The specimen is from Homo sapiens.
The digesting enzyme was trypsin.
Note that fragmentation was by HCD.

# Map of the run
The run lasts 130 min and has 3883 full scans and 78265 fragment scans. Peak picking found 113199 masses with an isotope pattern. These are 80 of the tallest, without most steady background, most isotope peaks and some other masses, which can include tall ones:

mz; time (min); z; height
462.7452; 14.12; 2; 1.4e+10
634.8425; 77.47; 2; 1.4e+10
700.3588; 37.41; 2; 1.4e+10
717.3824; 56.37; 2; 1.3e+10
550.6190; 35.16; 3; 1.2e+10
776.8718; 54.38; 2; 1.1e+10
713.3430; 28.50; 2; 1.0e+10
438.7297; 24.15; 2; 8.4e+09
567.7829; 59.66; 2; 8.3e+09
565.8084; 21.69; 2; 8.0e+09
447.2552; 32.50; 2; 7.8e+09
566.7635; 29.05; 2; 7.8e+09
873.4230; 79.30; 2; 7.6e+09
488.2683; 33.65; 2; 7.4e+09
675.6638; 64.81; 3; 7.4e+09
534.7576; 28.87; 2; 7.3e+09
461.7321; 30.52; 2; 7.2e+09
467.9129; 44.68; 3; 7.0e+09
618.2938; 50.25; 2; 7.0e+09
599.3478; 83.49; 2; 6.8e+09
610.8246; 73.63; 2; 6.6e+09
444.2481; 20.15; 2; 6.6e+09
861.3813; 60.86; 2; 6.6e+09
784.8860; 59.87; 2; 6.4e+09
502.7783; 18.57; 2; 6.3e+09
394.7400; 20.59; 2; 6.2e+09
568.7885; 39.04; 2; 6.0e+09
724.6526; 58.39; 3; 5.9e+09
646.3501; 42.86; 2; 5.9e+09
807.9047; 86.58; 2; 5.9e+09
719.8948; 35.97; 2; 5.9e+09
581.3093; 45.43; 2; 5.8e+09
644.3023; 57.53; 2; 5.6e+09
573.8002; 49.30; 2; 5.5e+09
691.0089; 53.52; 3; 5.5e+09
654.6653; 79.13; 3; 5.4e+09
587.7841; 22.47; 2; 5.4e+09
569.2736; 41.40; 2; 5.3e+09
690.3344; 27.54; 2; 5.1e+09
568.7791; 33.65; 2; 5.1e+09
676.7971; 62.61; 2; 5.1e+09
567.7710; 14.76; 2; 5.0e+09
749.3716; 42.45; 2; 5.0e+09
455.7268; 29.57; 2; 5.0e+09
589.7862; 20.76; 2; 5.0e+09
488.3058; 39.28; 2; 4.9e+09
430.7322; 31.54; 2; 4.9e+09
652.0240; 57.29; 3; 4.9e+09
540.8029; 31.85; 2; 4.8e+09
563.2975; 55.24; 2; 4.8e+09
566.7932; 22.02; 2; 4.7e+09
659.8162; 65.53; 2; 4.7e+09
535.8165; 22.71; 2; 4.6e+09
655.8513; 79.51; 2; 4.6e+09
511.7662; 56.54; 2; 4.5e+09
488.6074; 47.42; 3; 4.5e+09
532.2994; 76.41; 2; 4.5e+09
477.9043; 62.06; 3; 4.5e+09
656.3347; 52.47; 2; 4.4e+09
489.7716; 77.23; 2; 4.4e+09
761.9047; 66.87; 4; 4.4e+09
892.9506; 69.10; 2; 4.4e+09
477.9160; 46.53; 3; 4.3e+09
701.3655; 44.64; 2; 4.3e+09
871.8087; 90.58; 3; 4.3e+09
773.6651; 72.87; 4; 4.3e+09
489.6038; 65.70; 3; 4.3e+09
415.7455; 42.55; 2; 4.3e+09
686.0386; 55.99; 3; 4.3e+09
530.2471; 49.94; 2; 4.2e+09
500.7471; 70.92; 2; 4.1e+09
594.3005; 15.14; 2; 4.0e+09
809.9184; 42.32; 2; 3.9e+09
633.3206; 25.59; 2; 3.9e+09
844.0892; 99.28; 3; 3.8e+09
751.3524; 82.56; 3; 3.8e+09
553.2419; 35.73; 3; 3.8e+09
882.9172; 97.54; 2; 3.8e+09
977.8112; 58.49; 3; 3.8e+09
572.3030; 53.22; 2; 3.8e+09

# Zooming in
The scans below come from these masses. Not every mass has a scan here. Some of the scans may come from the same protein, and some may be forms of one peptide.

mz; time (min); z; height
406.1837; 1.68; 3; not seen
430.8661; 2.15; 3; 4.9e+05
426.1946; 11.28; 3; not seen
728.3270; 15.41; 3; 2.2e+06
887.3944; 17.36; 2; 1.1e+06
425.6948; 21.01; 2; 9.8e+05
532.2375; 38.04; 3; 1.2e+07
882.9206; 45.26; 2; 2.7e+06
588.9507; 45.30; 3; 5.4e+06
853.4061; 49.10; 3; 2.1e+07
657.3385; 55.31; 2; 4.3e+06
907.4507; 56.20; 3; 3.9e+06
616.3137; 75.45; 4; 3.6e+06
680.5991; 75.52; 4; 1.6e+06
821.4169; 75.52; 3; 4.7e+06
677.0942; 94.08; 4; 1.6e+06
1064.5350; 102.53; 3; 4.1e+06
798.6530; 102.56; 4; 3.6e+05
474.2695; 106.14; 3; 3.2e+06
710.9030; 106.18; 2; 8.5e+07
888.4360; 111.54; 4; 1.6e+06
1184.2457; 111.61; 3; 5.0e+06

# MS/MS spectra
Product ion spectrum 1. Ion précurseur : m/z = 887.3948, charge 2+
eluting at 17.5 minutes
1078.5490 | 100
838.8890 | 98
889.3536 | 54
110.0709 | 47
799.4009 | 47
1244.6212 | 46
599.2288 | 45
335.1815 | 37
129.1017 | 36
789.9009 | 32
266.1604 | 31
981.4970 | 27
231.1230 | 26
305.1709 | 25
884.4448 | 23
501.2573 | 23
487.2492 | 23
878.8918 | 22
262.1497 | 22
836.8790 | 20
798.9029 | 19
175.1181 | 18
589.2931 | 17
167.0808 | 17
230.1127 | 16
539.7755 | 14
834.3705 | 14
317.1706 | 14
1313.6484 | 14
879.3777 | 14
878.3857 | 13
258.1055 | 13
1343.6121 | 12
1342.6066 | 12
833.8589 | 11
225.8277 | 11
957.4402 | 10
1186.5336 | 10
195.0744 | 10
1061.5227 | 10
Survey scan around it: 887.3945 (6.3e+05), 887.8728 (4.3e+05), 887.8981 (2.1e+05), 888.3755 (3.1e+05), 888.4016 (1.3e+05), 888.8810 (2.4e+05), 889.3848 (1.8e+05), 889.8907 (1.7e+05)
First choice: (cam)-AEGDSAGTAGTPGGTPAGDK 30%
Annotation:
| m/z | ion |
|---|---|
| 487.2492 | y5 |
| 799.4009 | y9 |
| 258.1055 | b2 +(cam)-AE |
| 129.1017 | y1-18 |
| 230.1127 | a2 |
| 878.3857 | precursor-18(2+) |
| 878.8918 | precursor-17(2+) |

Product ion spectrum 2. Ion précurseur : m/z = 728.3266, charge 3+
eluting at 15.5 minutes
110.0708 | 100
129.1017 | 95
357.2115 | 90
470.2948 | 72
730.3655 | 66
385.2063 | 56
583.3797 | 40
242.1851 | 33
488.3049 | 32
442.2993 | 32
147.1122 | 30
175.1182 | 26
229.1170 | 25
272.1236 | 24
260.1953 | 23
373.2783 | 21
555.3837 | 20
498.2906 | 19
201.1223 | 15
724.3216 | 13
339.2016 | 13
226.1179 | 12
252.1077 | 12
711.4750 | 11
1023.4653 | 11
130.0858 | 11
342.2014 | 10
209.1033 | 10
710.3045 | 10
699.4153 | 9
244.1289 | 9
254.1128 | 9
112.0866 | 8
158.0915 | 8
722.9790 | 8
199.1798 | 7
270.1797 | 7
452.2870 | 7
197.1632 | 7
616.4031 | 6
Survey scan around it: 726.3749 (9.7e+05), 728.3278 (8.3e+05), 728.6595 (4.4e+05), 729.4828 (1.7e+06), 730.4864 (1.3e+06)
First choice: HNQLQDGHEREYINC(cam)NR 90%
Annotation:
| m/z | ion |
|---|---|
| 175.1182 | y1 +R |
| 724.3216 | y11(2+) |
| 1023.4653 | y16(2+) |
| 252.1077 | b2 +HN |
| 158.0915 | y1-17 |
| 110.0708 | Imm-H |
| 112.0866 | Imm-R-17 |

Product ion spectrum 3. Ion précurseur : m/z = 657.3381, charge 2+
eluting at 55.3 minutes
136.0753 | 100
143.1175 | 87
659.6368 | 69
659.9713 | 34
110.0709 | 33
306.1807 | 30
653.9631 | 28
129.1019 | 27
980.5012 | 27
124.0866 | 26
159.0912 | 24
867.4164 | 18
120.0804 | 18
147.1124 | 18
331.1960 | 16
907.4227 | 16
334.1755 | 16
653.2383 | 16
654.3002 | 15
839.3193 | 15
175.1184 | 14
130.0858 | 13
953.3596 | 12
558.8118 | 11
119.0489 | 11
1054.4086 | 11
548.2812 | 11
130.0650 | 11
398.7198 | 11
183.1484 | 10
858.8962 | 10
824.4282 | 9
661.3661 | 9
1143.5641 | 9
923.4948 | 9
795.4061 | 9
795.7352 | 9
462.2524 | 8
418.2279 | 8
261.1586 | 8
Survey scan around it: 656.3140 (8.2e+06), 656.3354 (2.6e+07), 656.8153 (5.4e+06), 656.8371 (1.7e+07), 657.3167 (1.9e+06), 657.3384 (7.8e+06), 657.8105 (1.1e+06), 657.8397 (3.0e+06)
First choice: (cam)-IYISNTFSPSK 85%
Annotation:
| m/z | ion |
|---|---|
| 147.1124 | y1 +K |
| 331.1960 | y3 +PS |
| 418.2279 | y4 +S |
| 867.4164 | y8 |
| 980.5012 | y9 +I |
| 1143.5641 | y10 +Y |
| 334.1755 | b2 +(cam)-IY |
| 129.1019 | y1-18 |
| 130.0858 | y1-17 |
| 143.1175 | a1 |
| 306.1807 | a2 |
| 120.0804 | Imm-F |
| 136.0753 | Imm-Y |

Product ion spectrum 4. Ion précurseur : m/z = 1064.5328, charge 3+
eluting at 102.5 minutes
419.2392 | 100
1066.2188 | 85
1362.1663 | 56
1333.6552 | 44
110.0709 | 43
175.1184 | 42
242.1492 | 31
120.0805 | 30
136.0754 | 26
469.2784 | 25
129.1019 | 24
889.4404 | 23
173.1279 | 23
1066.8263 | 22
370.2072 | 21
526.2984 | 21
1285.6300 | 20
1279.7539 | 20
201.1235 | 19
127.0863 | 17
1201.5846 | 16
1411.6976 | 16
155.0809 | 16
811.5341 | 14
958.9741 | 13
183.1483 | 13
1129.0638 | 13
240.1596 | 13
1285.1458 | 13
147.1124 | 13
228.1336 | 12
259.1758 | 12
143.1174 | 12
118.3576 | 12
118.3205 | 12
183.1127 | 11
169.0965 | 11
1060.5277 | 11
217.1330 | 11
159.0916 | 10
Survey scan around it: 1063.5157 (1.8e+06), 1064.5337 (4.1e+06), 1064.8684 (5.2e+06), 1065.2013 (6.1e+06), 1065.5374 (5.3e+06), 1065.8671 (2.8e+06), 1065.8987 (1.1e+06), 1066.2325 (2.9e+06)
First choice: AGLQVGPPAGSPFGAAAPLRPGMPPTMMDPFR 90%
Annotation:
| m/z | ion |
|---|---|
| 175.1184 | y1 +R |
| 419.2392 | y3 +PF |
| 1129.0638 | y21(2+) |
| 1285.1458 | y25(2+) |
| 1333.6552 | y26(2+) +P |
| 1362.1663 | y27(2+) +G |
| 1411.6976 | y28(2+) +V |
| 242.1492 | b3 +AGL |
| 370.2072 | b4 +Q |
| 469.2784 | b5 +V |
| 526.2984 | b6 +G |
| 127.0863 | internal GP-28 |
| 155.0809 | internal GP |
| 169.0965 | internal PA |
| 228.1336 | internal QV |
| 120.0805 | Imm-F |

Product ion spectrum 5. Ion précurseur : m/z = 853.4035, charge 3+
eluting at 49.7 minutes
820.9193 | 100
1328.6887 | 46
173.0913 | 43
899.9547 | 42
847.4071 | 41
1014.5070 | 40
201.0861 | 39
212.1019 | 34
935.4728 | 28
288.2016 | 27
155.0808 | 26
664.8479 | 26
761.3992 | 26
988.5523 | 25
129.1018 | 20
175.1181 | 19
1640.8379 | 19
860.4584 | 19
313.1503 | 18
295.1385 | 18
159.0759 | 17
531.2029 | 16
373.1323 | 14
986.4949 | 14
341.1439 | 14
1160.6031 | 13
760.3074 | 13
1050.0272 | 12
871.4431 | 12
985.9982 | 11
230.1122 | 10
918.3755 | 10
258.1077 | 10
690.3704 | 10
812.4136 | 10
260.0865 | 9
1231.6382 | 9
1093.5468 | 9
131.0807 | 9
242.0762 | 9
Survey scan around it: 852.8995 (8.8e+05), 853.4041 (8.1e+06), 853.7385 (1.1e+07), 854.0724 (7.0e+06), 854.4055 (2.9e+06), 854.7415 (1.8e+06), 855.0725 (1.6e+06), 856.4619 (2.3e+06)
First choice: AEGDSAGTAGTPGGTPAGDKVASWELR 99%
Annotation:
| m/z | ion |
|---|---|
| 175.1181 | y1 +R |
| 288.2016 | y2 +L |
| 860.4584 | y7 |
| 988.5523 | y8 +K |
| 1160.6031 | y10 +GD |
| 1231.6382 | y11 +A |
| 1328.6887 | y12 +P |
| 664.8479 | y12(2+) |
| 1640.8379 | y16 |
| 820.9193 | y16(2+) |
| 871.4431 | y17(2+) +T |
| 899.9547 | y18(2+) +G |
| 935.4728 | y19(2+) +A |
| 985.9982 | y20(2+) +T |
| 1014.5070 | y21(2+) +G |
| 1050.0272 | y22(2+) +A |
| 1093.5468 | y23(2+) +S |
| 201.0861 | b2 +AE |
| 258.1077 | b3 +G |
| 373.1323 | b4 +D |
| 531.2029 | b6 +SA |
| 760.3074 | b9 +GTA |
| 918.3755 | b11 +GT |
| 812.4136 | y16-17(2+) |
| 173.0913 | a2 |
| 230.1122 | a3 |
| 847.4071 | precursor-18(3+) |
| 131.0807 | internal SA-28 |
| 155.0808 | internal PG |
| 159.0759 | internal SA |
| 212.1019 | internal PGG |
| 242.0762 | internal GDS-18 |
| 260.0865 | internal GDS |
| 313.1503 | internal GTPG |
| 341.1439 | internal PAGD |
| 986.4949 | y20(2+) 13C |

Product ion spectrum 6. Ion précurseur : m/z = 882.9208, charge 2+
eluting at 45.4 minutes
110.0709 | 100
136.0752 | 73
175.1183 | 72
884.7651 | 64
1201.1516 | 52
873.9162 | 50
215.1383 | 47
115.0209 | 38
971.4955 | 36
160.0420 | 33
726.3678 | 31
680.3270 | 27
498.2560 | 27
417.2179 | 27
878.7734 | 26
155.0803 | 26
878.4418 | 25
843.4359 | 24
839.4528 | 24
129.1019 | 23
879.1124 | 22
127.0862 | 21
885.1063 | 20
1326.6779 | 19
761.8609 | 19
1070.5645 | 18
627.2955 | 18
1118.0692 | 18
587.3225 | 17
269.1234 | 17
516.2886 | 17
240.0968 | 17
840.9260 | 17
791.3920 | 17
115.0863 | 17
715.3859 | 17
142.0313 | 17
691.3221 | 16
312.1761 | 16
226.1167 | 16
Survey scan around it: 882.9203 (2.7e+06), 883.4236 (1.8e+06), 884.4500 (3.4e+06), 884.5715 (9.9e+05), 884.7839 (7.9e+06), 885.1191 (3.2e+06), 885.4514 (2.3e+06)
First choice: ELYGPDNHLVEWHR 99%
Annotation:
| m/z | ion |
|---|---|
| 175.1183 | y1 +R |
| 312.1761 | y2 +H |
| 498.2560 | y3 +W |
| 627.2955 | y4 +E |
| 726.3678 | y5 +V |
| 839.4528 | y6 +L |
| 680.3270 | y11(2+) |
| 761.8609 | y12(2+) +Y |
| 215.1383 | a2 |
| 873.9162 | precursor-18(2+) |
| 127.0862 | internal GP-28 |
| 155.0803 | internal GP |
| 110.0709 | Imm-H |
| 136.0752 | Imm-Y |

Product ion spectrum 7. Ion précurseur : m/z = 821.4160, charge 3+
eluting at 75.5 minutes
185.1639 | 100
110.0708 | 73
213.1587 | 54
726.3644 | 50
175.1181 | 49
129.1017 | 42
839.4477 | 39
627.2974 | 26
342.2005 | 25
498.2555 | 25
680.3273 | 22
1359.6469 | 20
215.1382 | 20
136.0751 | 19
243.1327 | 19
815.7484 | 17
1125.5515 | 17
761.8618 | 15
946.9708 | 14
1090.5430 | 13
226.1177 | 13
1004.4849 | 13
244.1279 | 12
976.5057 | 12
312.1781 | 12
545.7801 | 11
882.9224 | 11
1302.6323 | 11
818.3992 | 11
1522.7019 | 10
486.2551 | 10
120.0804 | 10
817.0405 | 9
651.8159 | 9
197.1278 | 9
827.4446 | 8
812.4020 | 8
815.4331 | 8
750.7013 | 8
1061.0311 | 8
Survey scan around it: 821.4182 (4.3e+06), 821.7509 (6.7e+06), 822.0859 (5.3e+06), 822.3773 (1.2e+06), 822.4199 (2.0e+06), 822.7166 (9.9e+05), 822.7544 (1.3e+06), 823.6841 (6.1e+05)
Relative to scan 6, the neutral mass is about 697.40 Da heavier. Shared peaks include scan 6's y1, y2, y3, y4, y5, y6, y11(2+) and y12(2+).
First choice: VIELDKELYGPDNHLVEWHR 99%
Annotation:
| m/z | ion |
|---|---|
| 175.1181 | y1 +R |
| 312.1781 | y2 +H |
| 498.2555 | y3 +W |
| 627.2974 | y4 +E |
| 726.3644 | y5 +V |
| 839.4477 | y6 +L |
| 976.5057 | y7 +H |
| 1090.5430 | y8 +N |
| 545.7801 | y8(2+) |
| 1302.6323 | y10 +PD |
| 651.8159 | y10(2+) |
| 1359.6469 | y11 +G |
| 680.3273 | y11(2+) |
| 1522.7019 | y12 +Y |
| 761.8618 | y12(2+) |
| 818.3992 | y13(2+) +L |
| 882.9224 | y14(2+) +E |
| 946.9708 | y15(2+) +K |
| 1004.4849 | y16(2+) +D |
| 1061.0311 | y17(2+) +L |
| 1125.5515 | y18(2+) +E |
| 750.7013 | y18(3+) |
| 213.1587 | b2 +VI |
| 342.2005 | b3 +E |
| 827.4446 | b7 |
| 812.4020 | b14(2+) |
| 185.1639 | a2 |
| 815.7484 | precursor-17(3+) |
| 215.1382 | internal IE-28 |
| 243.1327 | internal IE |
| 244.1279 | internal DK |
| 486.2551 | internal ELDK |
| 110.0708 | Imm-H |
| 136.0751 | Imm-Y |

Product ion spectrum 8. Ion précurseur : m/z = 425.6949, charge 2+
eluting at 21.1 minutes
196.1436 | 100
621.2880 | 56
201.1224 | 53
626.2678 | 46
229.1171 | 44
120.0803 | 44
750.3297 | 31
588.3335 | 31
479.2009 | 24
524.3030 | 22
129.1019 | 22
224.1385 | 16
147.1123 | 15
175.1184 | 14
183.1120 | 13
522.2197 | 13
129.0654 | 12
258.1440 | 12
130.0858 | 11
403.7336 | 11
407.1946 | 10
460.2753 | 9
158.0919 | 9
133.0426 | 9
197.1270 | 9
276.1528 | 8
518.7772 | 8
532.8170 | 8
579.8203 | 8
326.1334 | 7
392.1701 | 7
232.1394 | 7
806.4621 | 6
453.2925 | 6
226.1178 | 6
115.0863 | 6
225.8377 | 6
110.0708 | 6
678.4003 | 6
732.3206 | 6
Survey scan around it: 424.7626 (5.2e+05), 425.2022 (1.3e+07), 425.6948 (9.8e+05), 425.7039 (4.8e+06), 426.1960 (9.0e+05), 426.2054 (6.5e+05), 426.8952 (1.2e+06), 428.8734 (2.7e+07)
First choice: (pyro)-QIFSC(cam)GR 99%
Annotation:
| m/z | ion |
|---|---|
| 175.1184 | y1 +R |
| 232.1394 | y2 +G |
| 392.1701 | y3 +C(cam) |
| 479.2009 | y4 +S |
| 626.2678 | y5 +F |
| 158.0919 | y1-17 |
| 197.1270 | a2 |
| 120.0803 | Imm-F |
| 133.0426 | Imm-C(cam) |
Looks chimeric with: VEVDMEK, 2+, precursor 425.20. Ions: y1 147.1123, b2 229.1171, y2 276.1528, y3 407.1946, y4 522.2197, y5 621.2880, y6 750.3297

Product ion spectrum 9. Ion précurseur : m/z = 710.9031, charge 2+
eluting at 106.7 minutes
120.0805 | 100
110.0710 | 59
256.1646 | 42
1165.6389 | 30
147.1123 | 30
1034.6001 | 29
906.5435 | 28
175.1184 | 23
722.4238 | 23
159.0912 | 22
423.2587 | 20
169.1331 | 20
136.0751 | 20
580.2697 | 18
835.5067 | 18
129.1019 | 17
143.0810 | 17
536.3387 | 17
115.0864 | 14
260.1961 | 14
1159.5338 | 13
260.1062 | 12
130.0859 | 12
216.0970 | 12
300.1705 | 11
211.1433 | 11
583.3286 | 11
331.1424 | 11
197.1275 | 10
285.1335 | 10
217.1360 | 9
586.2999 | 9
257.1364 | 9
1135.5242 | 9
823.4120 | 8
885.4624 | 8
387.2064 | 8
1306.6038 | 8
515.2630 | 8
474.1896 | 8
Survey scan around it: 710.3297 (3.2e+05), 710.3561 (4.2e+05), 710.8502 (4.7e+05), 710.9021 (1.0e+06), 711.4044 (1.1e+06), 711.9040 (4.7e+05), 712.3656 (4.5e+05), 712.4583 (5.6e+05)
First choice: AAIMQALWLYIK 99%
Annotation:
| m/z | ion |
|---|---|
| 147.1123 | y1 +K |
| 260.1961 | y2 +I |
| 423.2587 | y3 +Y |
| 536.3387 | y4 +L |
| 722.4238 | y5 +W |
| 835.5067 | y6 +L |
| 906.5435 | y7 +A |
| 1034.6001 | y8 +Q |
| 1165.6389 | y9 +M |
| 583.3286 | y9(2+) |
| 143.0810 | b2 +AA |
| 256.1646 | b3 +I |
| 387.2064 | b4 +M |
| 515.2630 | b5 +Q |
| 586.2999 | b6 +A |
| 885.4624 | b8 +LW |
| 129.1019 | y1-18 |
| 130.0859 | y1-17 |
| 115.0864 | a2 |
| 260.1062 | internal MQ |
| 300.1705 | internal LW |
| 331.1424 | internal MQA |
| 136.0751 | Imm-Y |
| 159.0912 | Imm-W |

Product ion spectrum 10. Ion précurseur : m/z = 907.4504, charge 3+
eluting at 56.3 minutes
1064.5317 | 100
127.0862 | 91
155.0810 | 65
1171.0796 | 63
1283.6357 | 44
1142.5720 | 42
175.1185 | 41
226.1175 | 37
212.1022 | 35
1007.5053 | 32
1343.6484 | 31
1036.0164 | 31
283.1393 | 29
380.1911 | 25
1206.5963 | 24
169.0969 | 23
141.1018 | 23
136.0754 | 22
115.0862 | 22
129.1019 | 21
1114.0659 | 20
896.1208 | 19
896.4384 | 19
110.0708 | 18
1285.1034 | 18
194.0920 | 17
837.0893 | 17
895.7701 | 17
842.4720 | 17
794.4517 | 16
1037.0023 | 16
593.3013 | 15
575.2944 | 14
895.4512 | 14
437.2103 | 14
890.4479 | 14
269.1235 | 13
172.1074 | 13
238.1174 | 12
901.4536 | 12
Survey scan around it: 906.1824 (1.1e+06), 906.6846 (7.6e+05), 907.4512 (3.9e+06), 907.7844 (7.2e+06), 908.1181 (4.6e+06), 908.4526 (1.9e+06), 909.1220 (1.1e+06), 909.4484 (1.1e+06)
First choice: GPGPAGGVGGPGAAAFRPMGPAGPAAQYQR 90%
Annotation:
| m/z | ion |
|---|---|
| 175.1185 | y1 +R |
| 890.4479 | y8 |
| 1343.6484 | y13 |
| 1007.5053 | y20(2+) |
| 1036.0164 | y21(2+) +G |
| 1064.5317 | y22(2+) +G |
| 1114.0659 | y23(2+) +V |
| 1142.5720 | y24(2+) +G |
| 1171.0796 | y25(2+) +G |
| 1206.5963 | y26(2+) +A |
| 837.0893 | y27(3+) +P |
| 1283.6357 | y28(2+) +G |
| 155.0810 | b2 +GP |
| 212.1022 | b3 +G |
| 380.1911 | b5 +PA |
| 437.2103 | b6 +G |
| 593.3013 | b8 +GV |
| 194.0920 | b3-18 |
| 575.2944 | b8-18 |
| 127.0862 | a2 |
| 901.4536 | precursor-18(3+) |
| 141.1018 | internal PA-28 |
| 169.0969 | internal PA |
| 226.1175 | internal GPA |
| 269.1235 | internal GGPG |
| 283.1393 | internal GPAG |
| 136.0754 | Imm-Y |

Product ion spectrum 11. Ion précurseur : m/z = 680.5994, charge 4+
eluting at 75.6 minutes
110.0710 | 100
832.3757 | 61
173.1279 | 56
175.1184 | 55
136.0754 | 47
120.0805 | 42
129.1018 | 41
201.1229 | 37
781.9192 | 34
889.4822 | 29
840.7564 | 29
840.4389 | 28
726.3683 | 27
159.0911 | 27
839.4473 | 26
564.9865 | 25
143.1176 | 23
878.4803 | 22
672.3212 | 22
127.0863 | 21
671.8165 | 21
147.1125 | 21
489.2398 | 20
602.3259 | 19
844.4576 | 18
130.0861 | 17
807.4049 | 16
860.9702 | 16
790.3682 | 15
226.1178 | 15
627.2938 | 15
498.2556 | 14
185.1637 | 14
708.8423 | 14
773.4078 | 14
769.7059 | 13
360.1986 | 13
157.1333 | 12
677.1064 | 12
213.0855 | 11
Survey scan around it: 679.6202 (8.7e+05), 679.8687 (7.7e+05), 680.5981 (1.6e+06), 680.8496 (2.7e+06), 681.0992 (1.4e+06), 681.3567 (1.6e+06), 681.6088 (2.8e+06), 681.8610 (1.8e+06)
First choice: SLVIELDKELYGPDNH(cam)LVEWHR 30% or SLVIELDKELYGPD(cam)NHLVEWHR 5%
The peaks do not settle the modification site.
Annotation under the best match:
| m/z | ion |
|---|---|
| 175.1184 | y1 +R |
| 498.2556 | y3 +WH |
| 627.2938 | y4 +E |
| 726.3683 | y5 +V |
| 839.4473 | y6 +L |
| 708.8423 | y11(2+) |
| 790.3682 | y12(2+) +Y |
| 769.7059 | y18(3+) |
| 807.4049 | y19(3+) +I |
| 840.4389 | y20(3+) +V |
| 201.1229 | b2 +SL |
| 671.8165 | y10-17(2+) |
| 173.1279 | a2 |
| 213.0855 | internal PD |
| 110.0710 | Imm-H |
| 136.0754 | Imm-Y |
| 159.0911 | Imm-W |
| 672.3212 | y10-17(2+) 13C |

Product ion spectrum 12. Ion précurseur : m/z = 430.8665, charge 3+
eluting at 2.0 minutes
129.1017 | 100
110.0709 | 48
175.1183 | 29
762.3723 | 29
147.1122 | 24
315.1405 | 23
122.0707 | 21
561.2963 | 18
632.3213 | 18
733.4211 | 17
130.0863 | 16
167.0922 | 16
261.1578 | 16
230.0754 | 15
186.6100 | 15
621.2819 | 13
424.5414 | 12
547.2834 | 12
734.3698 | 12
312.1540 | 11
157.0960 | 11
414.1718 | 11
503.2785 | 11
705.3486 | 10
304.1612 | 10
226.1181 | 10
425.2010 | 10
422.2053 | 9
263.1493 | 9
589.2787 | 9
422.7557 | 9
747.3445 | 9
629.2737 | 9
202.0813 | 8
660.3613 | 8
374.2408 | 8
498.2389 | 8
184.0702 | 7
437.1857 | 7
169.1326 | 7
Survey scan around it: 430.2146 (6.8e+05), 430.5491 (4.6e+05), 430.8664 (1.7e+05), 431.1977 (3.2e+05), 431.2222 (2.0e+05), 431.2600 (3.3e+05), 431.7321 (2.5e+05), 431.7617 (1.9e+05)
First choice: (cam)-HNQLQDGHER 30% or H(cam)NQLQDGHER 10%
The peaks do not settle the modification site.
Annotation under the best match:
| m/z | ion |
|---|---|
| 175.1183 | y1 +R |
| 304.1612 | y2 +E |
| 498.2389 | y4 +GH |
| 437.1857 | b3 +(cam)-HNQ |
| 167.0922 | a1 |
| 425.2010 | precursor-17(3+) |
| 110.0709 | Imm-H |

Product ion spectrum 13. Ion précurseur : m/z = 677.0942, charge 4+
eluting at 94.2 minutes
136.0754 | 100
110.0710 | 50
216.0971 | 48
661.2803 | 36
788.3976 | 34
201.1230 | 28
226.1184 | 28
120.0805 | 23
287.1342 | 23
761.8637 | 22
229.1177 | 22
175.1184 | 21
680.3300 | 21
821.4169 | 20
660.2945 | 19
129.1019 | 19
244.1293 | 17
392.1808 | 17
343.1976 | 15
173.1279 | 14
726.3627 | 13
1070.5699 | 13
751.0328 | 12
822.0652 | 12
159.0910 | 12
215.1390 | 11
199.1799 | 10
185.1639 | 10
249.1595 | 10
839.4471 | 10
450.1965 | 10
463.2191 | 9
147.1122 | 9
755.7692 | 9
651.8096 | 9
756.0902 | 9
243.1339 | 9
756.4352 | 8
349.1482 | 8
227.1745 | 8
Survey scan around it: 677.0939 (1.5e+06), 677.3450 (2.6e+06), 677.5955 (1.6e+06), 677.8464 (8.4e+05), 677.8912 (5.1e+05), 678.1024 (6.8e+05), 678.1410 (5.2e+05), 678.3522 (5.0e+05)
First choice: (carb)-SLVIELDKELYGPDNHLVEWHR 35%
Annotation:
| m/z | ion |
|---|---|
| 175.1184 | y1 +R |
| 726.3627 | y5 |
| 839.4471 | y6 +L |
| 651.8096 | y10(2+) |
| 680.3300 | y11(2+) +G |
| 761.8637 | y12(2+) +Y |
| 788.3976 | y19(3+) |
| 821.4169 | y20(3+) +V |
| 244.1293 | b2 +(carb)-SL |
| 343.1976 | b3 +V |
| 1070.5699 | b9 |
| 226.1184 | b2-18 |
| 201.1230 | internal LD-28 |
| 215.1390 | internal IE-28 |
| 229.1177 | internal LD |
| 243.1339 | internal IE |
| 463.2191 | internal ELYG |
| 110.0710 | Imm-H |
| 136.0754 | Imm-Y |
| 159.0910 | Imm-W |

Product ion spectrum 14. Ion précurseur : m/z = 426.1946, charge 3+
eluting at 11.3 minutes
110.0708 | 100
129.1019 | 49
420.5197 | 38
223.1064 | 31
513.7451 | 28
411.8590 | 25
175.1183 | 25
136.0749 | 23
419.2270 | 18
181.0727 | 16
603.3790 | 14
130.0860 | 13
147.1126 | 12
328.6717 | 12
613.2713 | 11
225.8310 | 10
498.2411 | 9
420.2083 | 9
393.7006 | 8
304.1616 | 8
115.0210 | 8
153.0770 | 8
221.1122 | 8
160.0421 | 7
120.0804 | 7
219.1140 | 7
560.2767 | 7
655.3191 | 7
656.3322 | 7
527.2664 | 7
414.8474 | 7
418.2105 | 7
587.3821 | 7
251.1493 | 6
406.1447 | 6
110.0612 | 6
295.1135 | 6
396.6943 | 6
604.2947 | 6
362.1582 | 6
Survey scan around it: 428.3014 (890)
First choice: (carb)-HNQLQDGHER 85%
Annotation:
| m/z | ion |
|---|---|
| 175.1183 | y1 +R |
| 304.1616 | y2 +E |
| 221.1122 | y3(2+) +H |
| 498.2411 | y4 +G |
| 613.2713 | y5 +D |
| 181.0727 | b1 +(carb)-H |
| 295.1135 | b2 +N |
| 362.1582 | y6-18(2+) |
| 406.1447 | b3-17 |
| 153.0770 | a1 |
| 420.5197 | precursor-17(3+) |
| 110.0708 | Imm-H |

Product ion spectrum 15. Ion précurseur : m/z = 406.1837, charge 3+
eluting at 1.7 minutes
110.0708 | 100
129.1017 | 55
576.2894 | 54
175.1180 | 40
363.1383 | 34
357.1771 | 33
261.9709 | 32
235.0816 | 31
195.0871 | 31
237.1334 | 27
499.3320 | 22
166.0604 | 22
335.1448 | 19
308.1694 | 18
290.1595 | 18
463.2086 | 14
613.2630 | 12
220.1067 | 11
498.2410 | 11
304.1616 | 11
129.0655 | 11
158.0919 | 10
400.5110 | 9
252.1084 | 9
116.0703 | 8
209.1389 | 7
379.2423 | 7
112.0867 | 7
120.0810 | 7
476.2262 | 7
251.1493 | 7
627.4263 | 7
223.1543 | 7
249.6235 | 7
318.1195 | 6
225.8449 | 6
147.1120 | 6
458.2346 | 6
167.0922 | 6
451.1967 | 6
First choice: HNQ(-nh3)LQDGHER 45% or HN(-nh3)QLQDGHER 25%
The peaks do not settle the modification site.
Annotation under the best match:
| m/z | ion |
|---|---|
| 175.1180 | y1 +R |
| 304.1616 | y2 +E |
| 498.2410 | y4 +GH |
| 249.6235 | y4(2+) |
| 613.2630 | y5 +D |
| 252.1084 | b2 +HN |
| 363.1383 | b3 +Q(-nh3) |
| 476.2262 | b4 +L |
| 158.0919 | y1-17 |
| 235.0816 | b2-17 |
| 335.1448 | a3 |
| 400.5110 | precursor-17(3+) |
| 167.0922 | internal GH-28 |
| 195.0871 | internal GH |
| 357.1771 | internal LQD |
| 110.0708 | Imm-H |
| 112.0867 | Imm-R-17 |

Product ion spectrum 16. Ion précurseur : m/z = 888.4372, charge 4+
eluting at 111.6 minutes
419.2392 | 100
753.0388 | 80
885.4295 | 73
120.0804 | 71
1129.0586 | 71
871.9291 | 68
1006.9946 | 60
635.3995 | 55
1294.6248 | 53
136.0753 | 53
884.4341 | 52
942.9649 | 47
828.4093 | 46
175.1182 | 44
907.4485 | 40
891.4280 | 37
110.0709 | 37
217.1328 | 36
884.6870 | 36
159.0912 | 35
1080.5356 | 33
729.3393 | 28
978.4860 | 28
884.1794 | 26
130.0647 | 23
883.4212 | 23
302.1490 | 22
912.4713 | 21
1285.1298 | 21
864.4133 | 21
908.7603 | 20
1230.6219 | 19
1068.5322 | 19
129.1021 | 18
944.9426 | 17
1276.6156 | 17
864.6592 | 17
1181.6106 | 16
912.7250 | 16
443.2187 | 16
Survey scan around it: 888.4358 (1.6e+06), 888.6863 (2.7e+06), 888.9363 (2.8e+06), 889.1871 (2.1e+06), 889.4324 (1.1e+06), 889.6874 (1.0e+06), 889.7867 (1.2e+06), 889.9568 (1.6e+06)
Relative to scan 4, this peptide measures about 359.14 Da heavier. Shared peaks include scan 4's y1, y3, y21(2+) and y25(2+). Shifted by that mass: that scan's b4 to 729.3393 (b7 here), b5 to 828.4093 (b8 here), b6 to 885.4295 (b9 here).
First choice: MPMAGLQVGPPAGSPFGAAAPLRPGMPPTMMDPFR 90%
Annotation:
| m/z | ion |
|---|---|
| 175.1182 | y1 +R |
| 419.2392 | y3 +PF |
| 871.9291 | y15(2+) |
| 907.4485 | y16(2+) +A |
| 942.9649 | y17(2+) +A |
| 978.4860 | y18(2+) +A |
| 1006.9946 | y19(2+) +G |
| 1080.5356 | y20(2+) +F |
| 1129.0586 | y21(2+) +P |
| 753.0388 | y21(3+) |
| 1285.1298 | y25(2+) |
| 729.3393 | b7 |
| 828.4093 | b8 +V |
| 885.4295 | b9 +G |
| 1294.6248 | b14 |
| 1230.6219 | b26(2+) |
| 1276.6156 | b14-18 |
| 884.1794 | precursor-17(4+) |
| 302.1490 | internal PFG |
| 120.0804 | Imm-F |
| 884.4341 | precursor-17(4+) 13C |
| 884.6870 | precursor-17(4+) 13C2 |

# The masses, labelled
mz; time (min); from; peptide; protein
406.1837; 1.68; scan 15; HNQ(-nh3)LQDGHER (only a guess); SMARCD2, if the peptide is right
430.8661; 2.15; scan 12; (cam)-HNQLQDGHER (only a guess); SMARCD2, if the peptide is right
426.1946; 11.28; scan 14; (carb)-HNQLQDGHER; SMARCD2
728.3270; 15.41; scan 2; HNQLQDGHEREYINC(cam)NR; SMARCD2
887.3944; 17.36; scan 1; (cam)-AEGDSAGTAGTPGGTPAGDK (only a guess); SMARCD2, if the peptide is right
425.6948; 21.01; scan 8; (pyro)-QIFSC(cam)GR; SMARCD2
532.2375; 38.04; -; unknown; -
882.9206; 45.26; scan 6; ELYGPDNHLVEWHR; SMARCD2
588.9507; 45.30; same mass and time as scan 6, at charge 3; ELYGPDNHLVEWHR; SMARCD2
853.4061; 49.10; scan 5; AEGDSAGTAGTPGGTPAGDKVASWELR; SMARCD2
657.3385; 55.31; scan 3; (cam)-IYISNTFSPSK; SMARCD2
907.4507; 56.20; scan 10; GPGPAGGVGGPGAAAFRPMGPAGPAAQYQR; SMARCD2
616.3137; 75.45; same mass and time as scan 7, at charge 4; VIELDKELYGPDNHLVEWHR; SMARCD2
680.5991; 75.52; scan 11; SLVIELDKELYGPDNH(cam)LVEWHR (only a guess); SMARCD2, if the peptide is right
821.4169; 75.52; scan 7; VIELDKELYGPDNHLVEWHR; SMARCD2
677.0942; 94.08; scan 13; (carb)-SLVIELDKELYGPDNHLVEWHR (only a guess); SMARCD2, if the peptide is right
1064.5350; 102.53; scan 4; AGLQVGPPAGSPFGAAAPLRPGMPPTMMDPFR; SMARCD2
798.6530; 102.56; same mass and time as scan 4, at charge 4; AGLQVGPPAGSPFGAAAPLRPGMPPTMMDPFR; SMARCD2
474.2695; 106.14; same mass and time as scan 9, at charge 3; AAIMQALWLYIK; SMARCD2
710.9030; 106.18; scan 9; AAIMQALWLYIK; SMARCD2
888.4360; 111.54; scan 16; MPMAGLQVGPPAGSPFGAAAPLRPGMPPTMMDPFR; SMARCD2
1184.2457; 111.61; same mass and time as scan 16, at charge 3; MPMAGLQVGPPAGSPFGAAAPLRPGMPPTMMDPFR; SMARCD2

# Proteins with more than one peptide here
- Scans 2, 3, 4, 5, 6, 7, 8, 9, 10, 14 and 16: 11 peptides of SWI/SNF-related matrix-associated actin-dependent regulator of chromatin subfamily D member 2 (SMARCD2, Q92925). These scans cover residues 44-73, 82-116, 196-233, 257-276, 329-357 and 361-367 of its 531 residues. Scans 1, 11, 12, 13 and 15 may belong here too.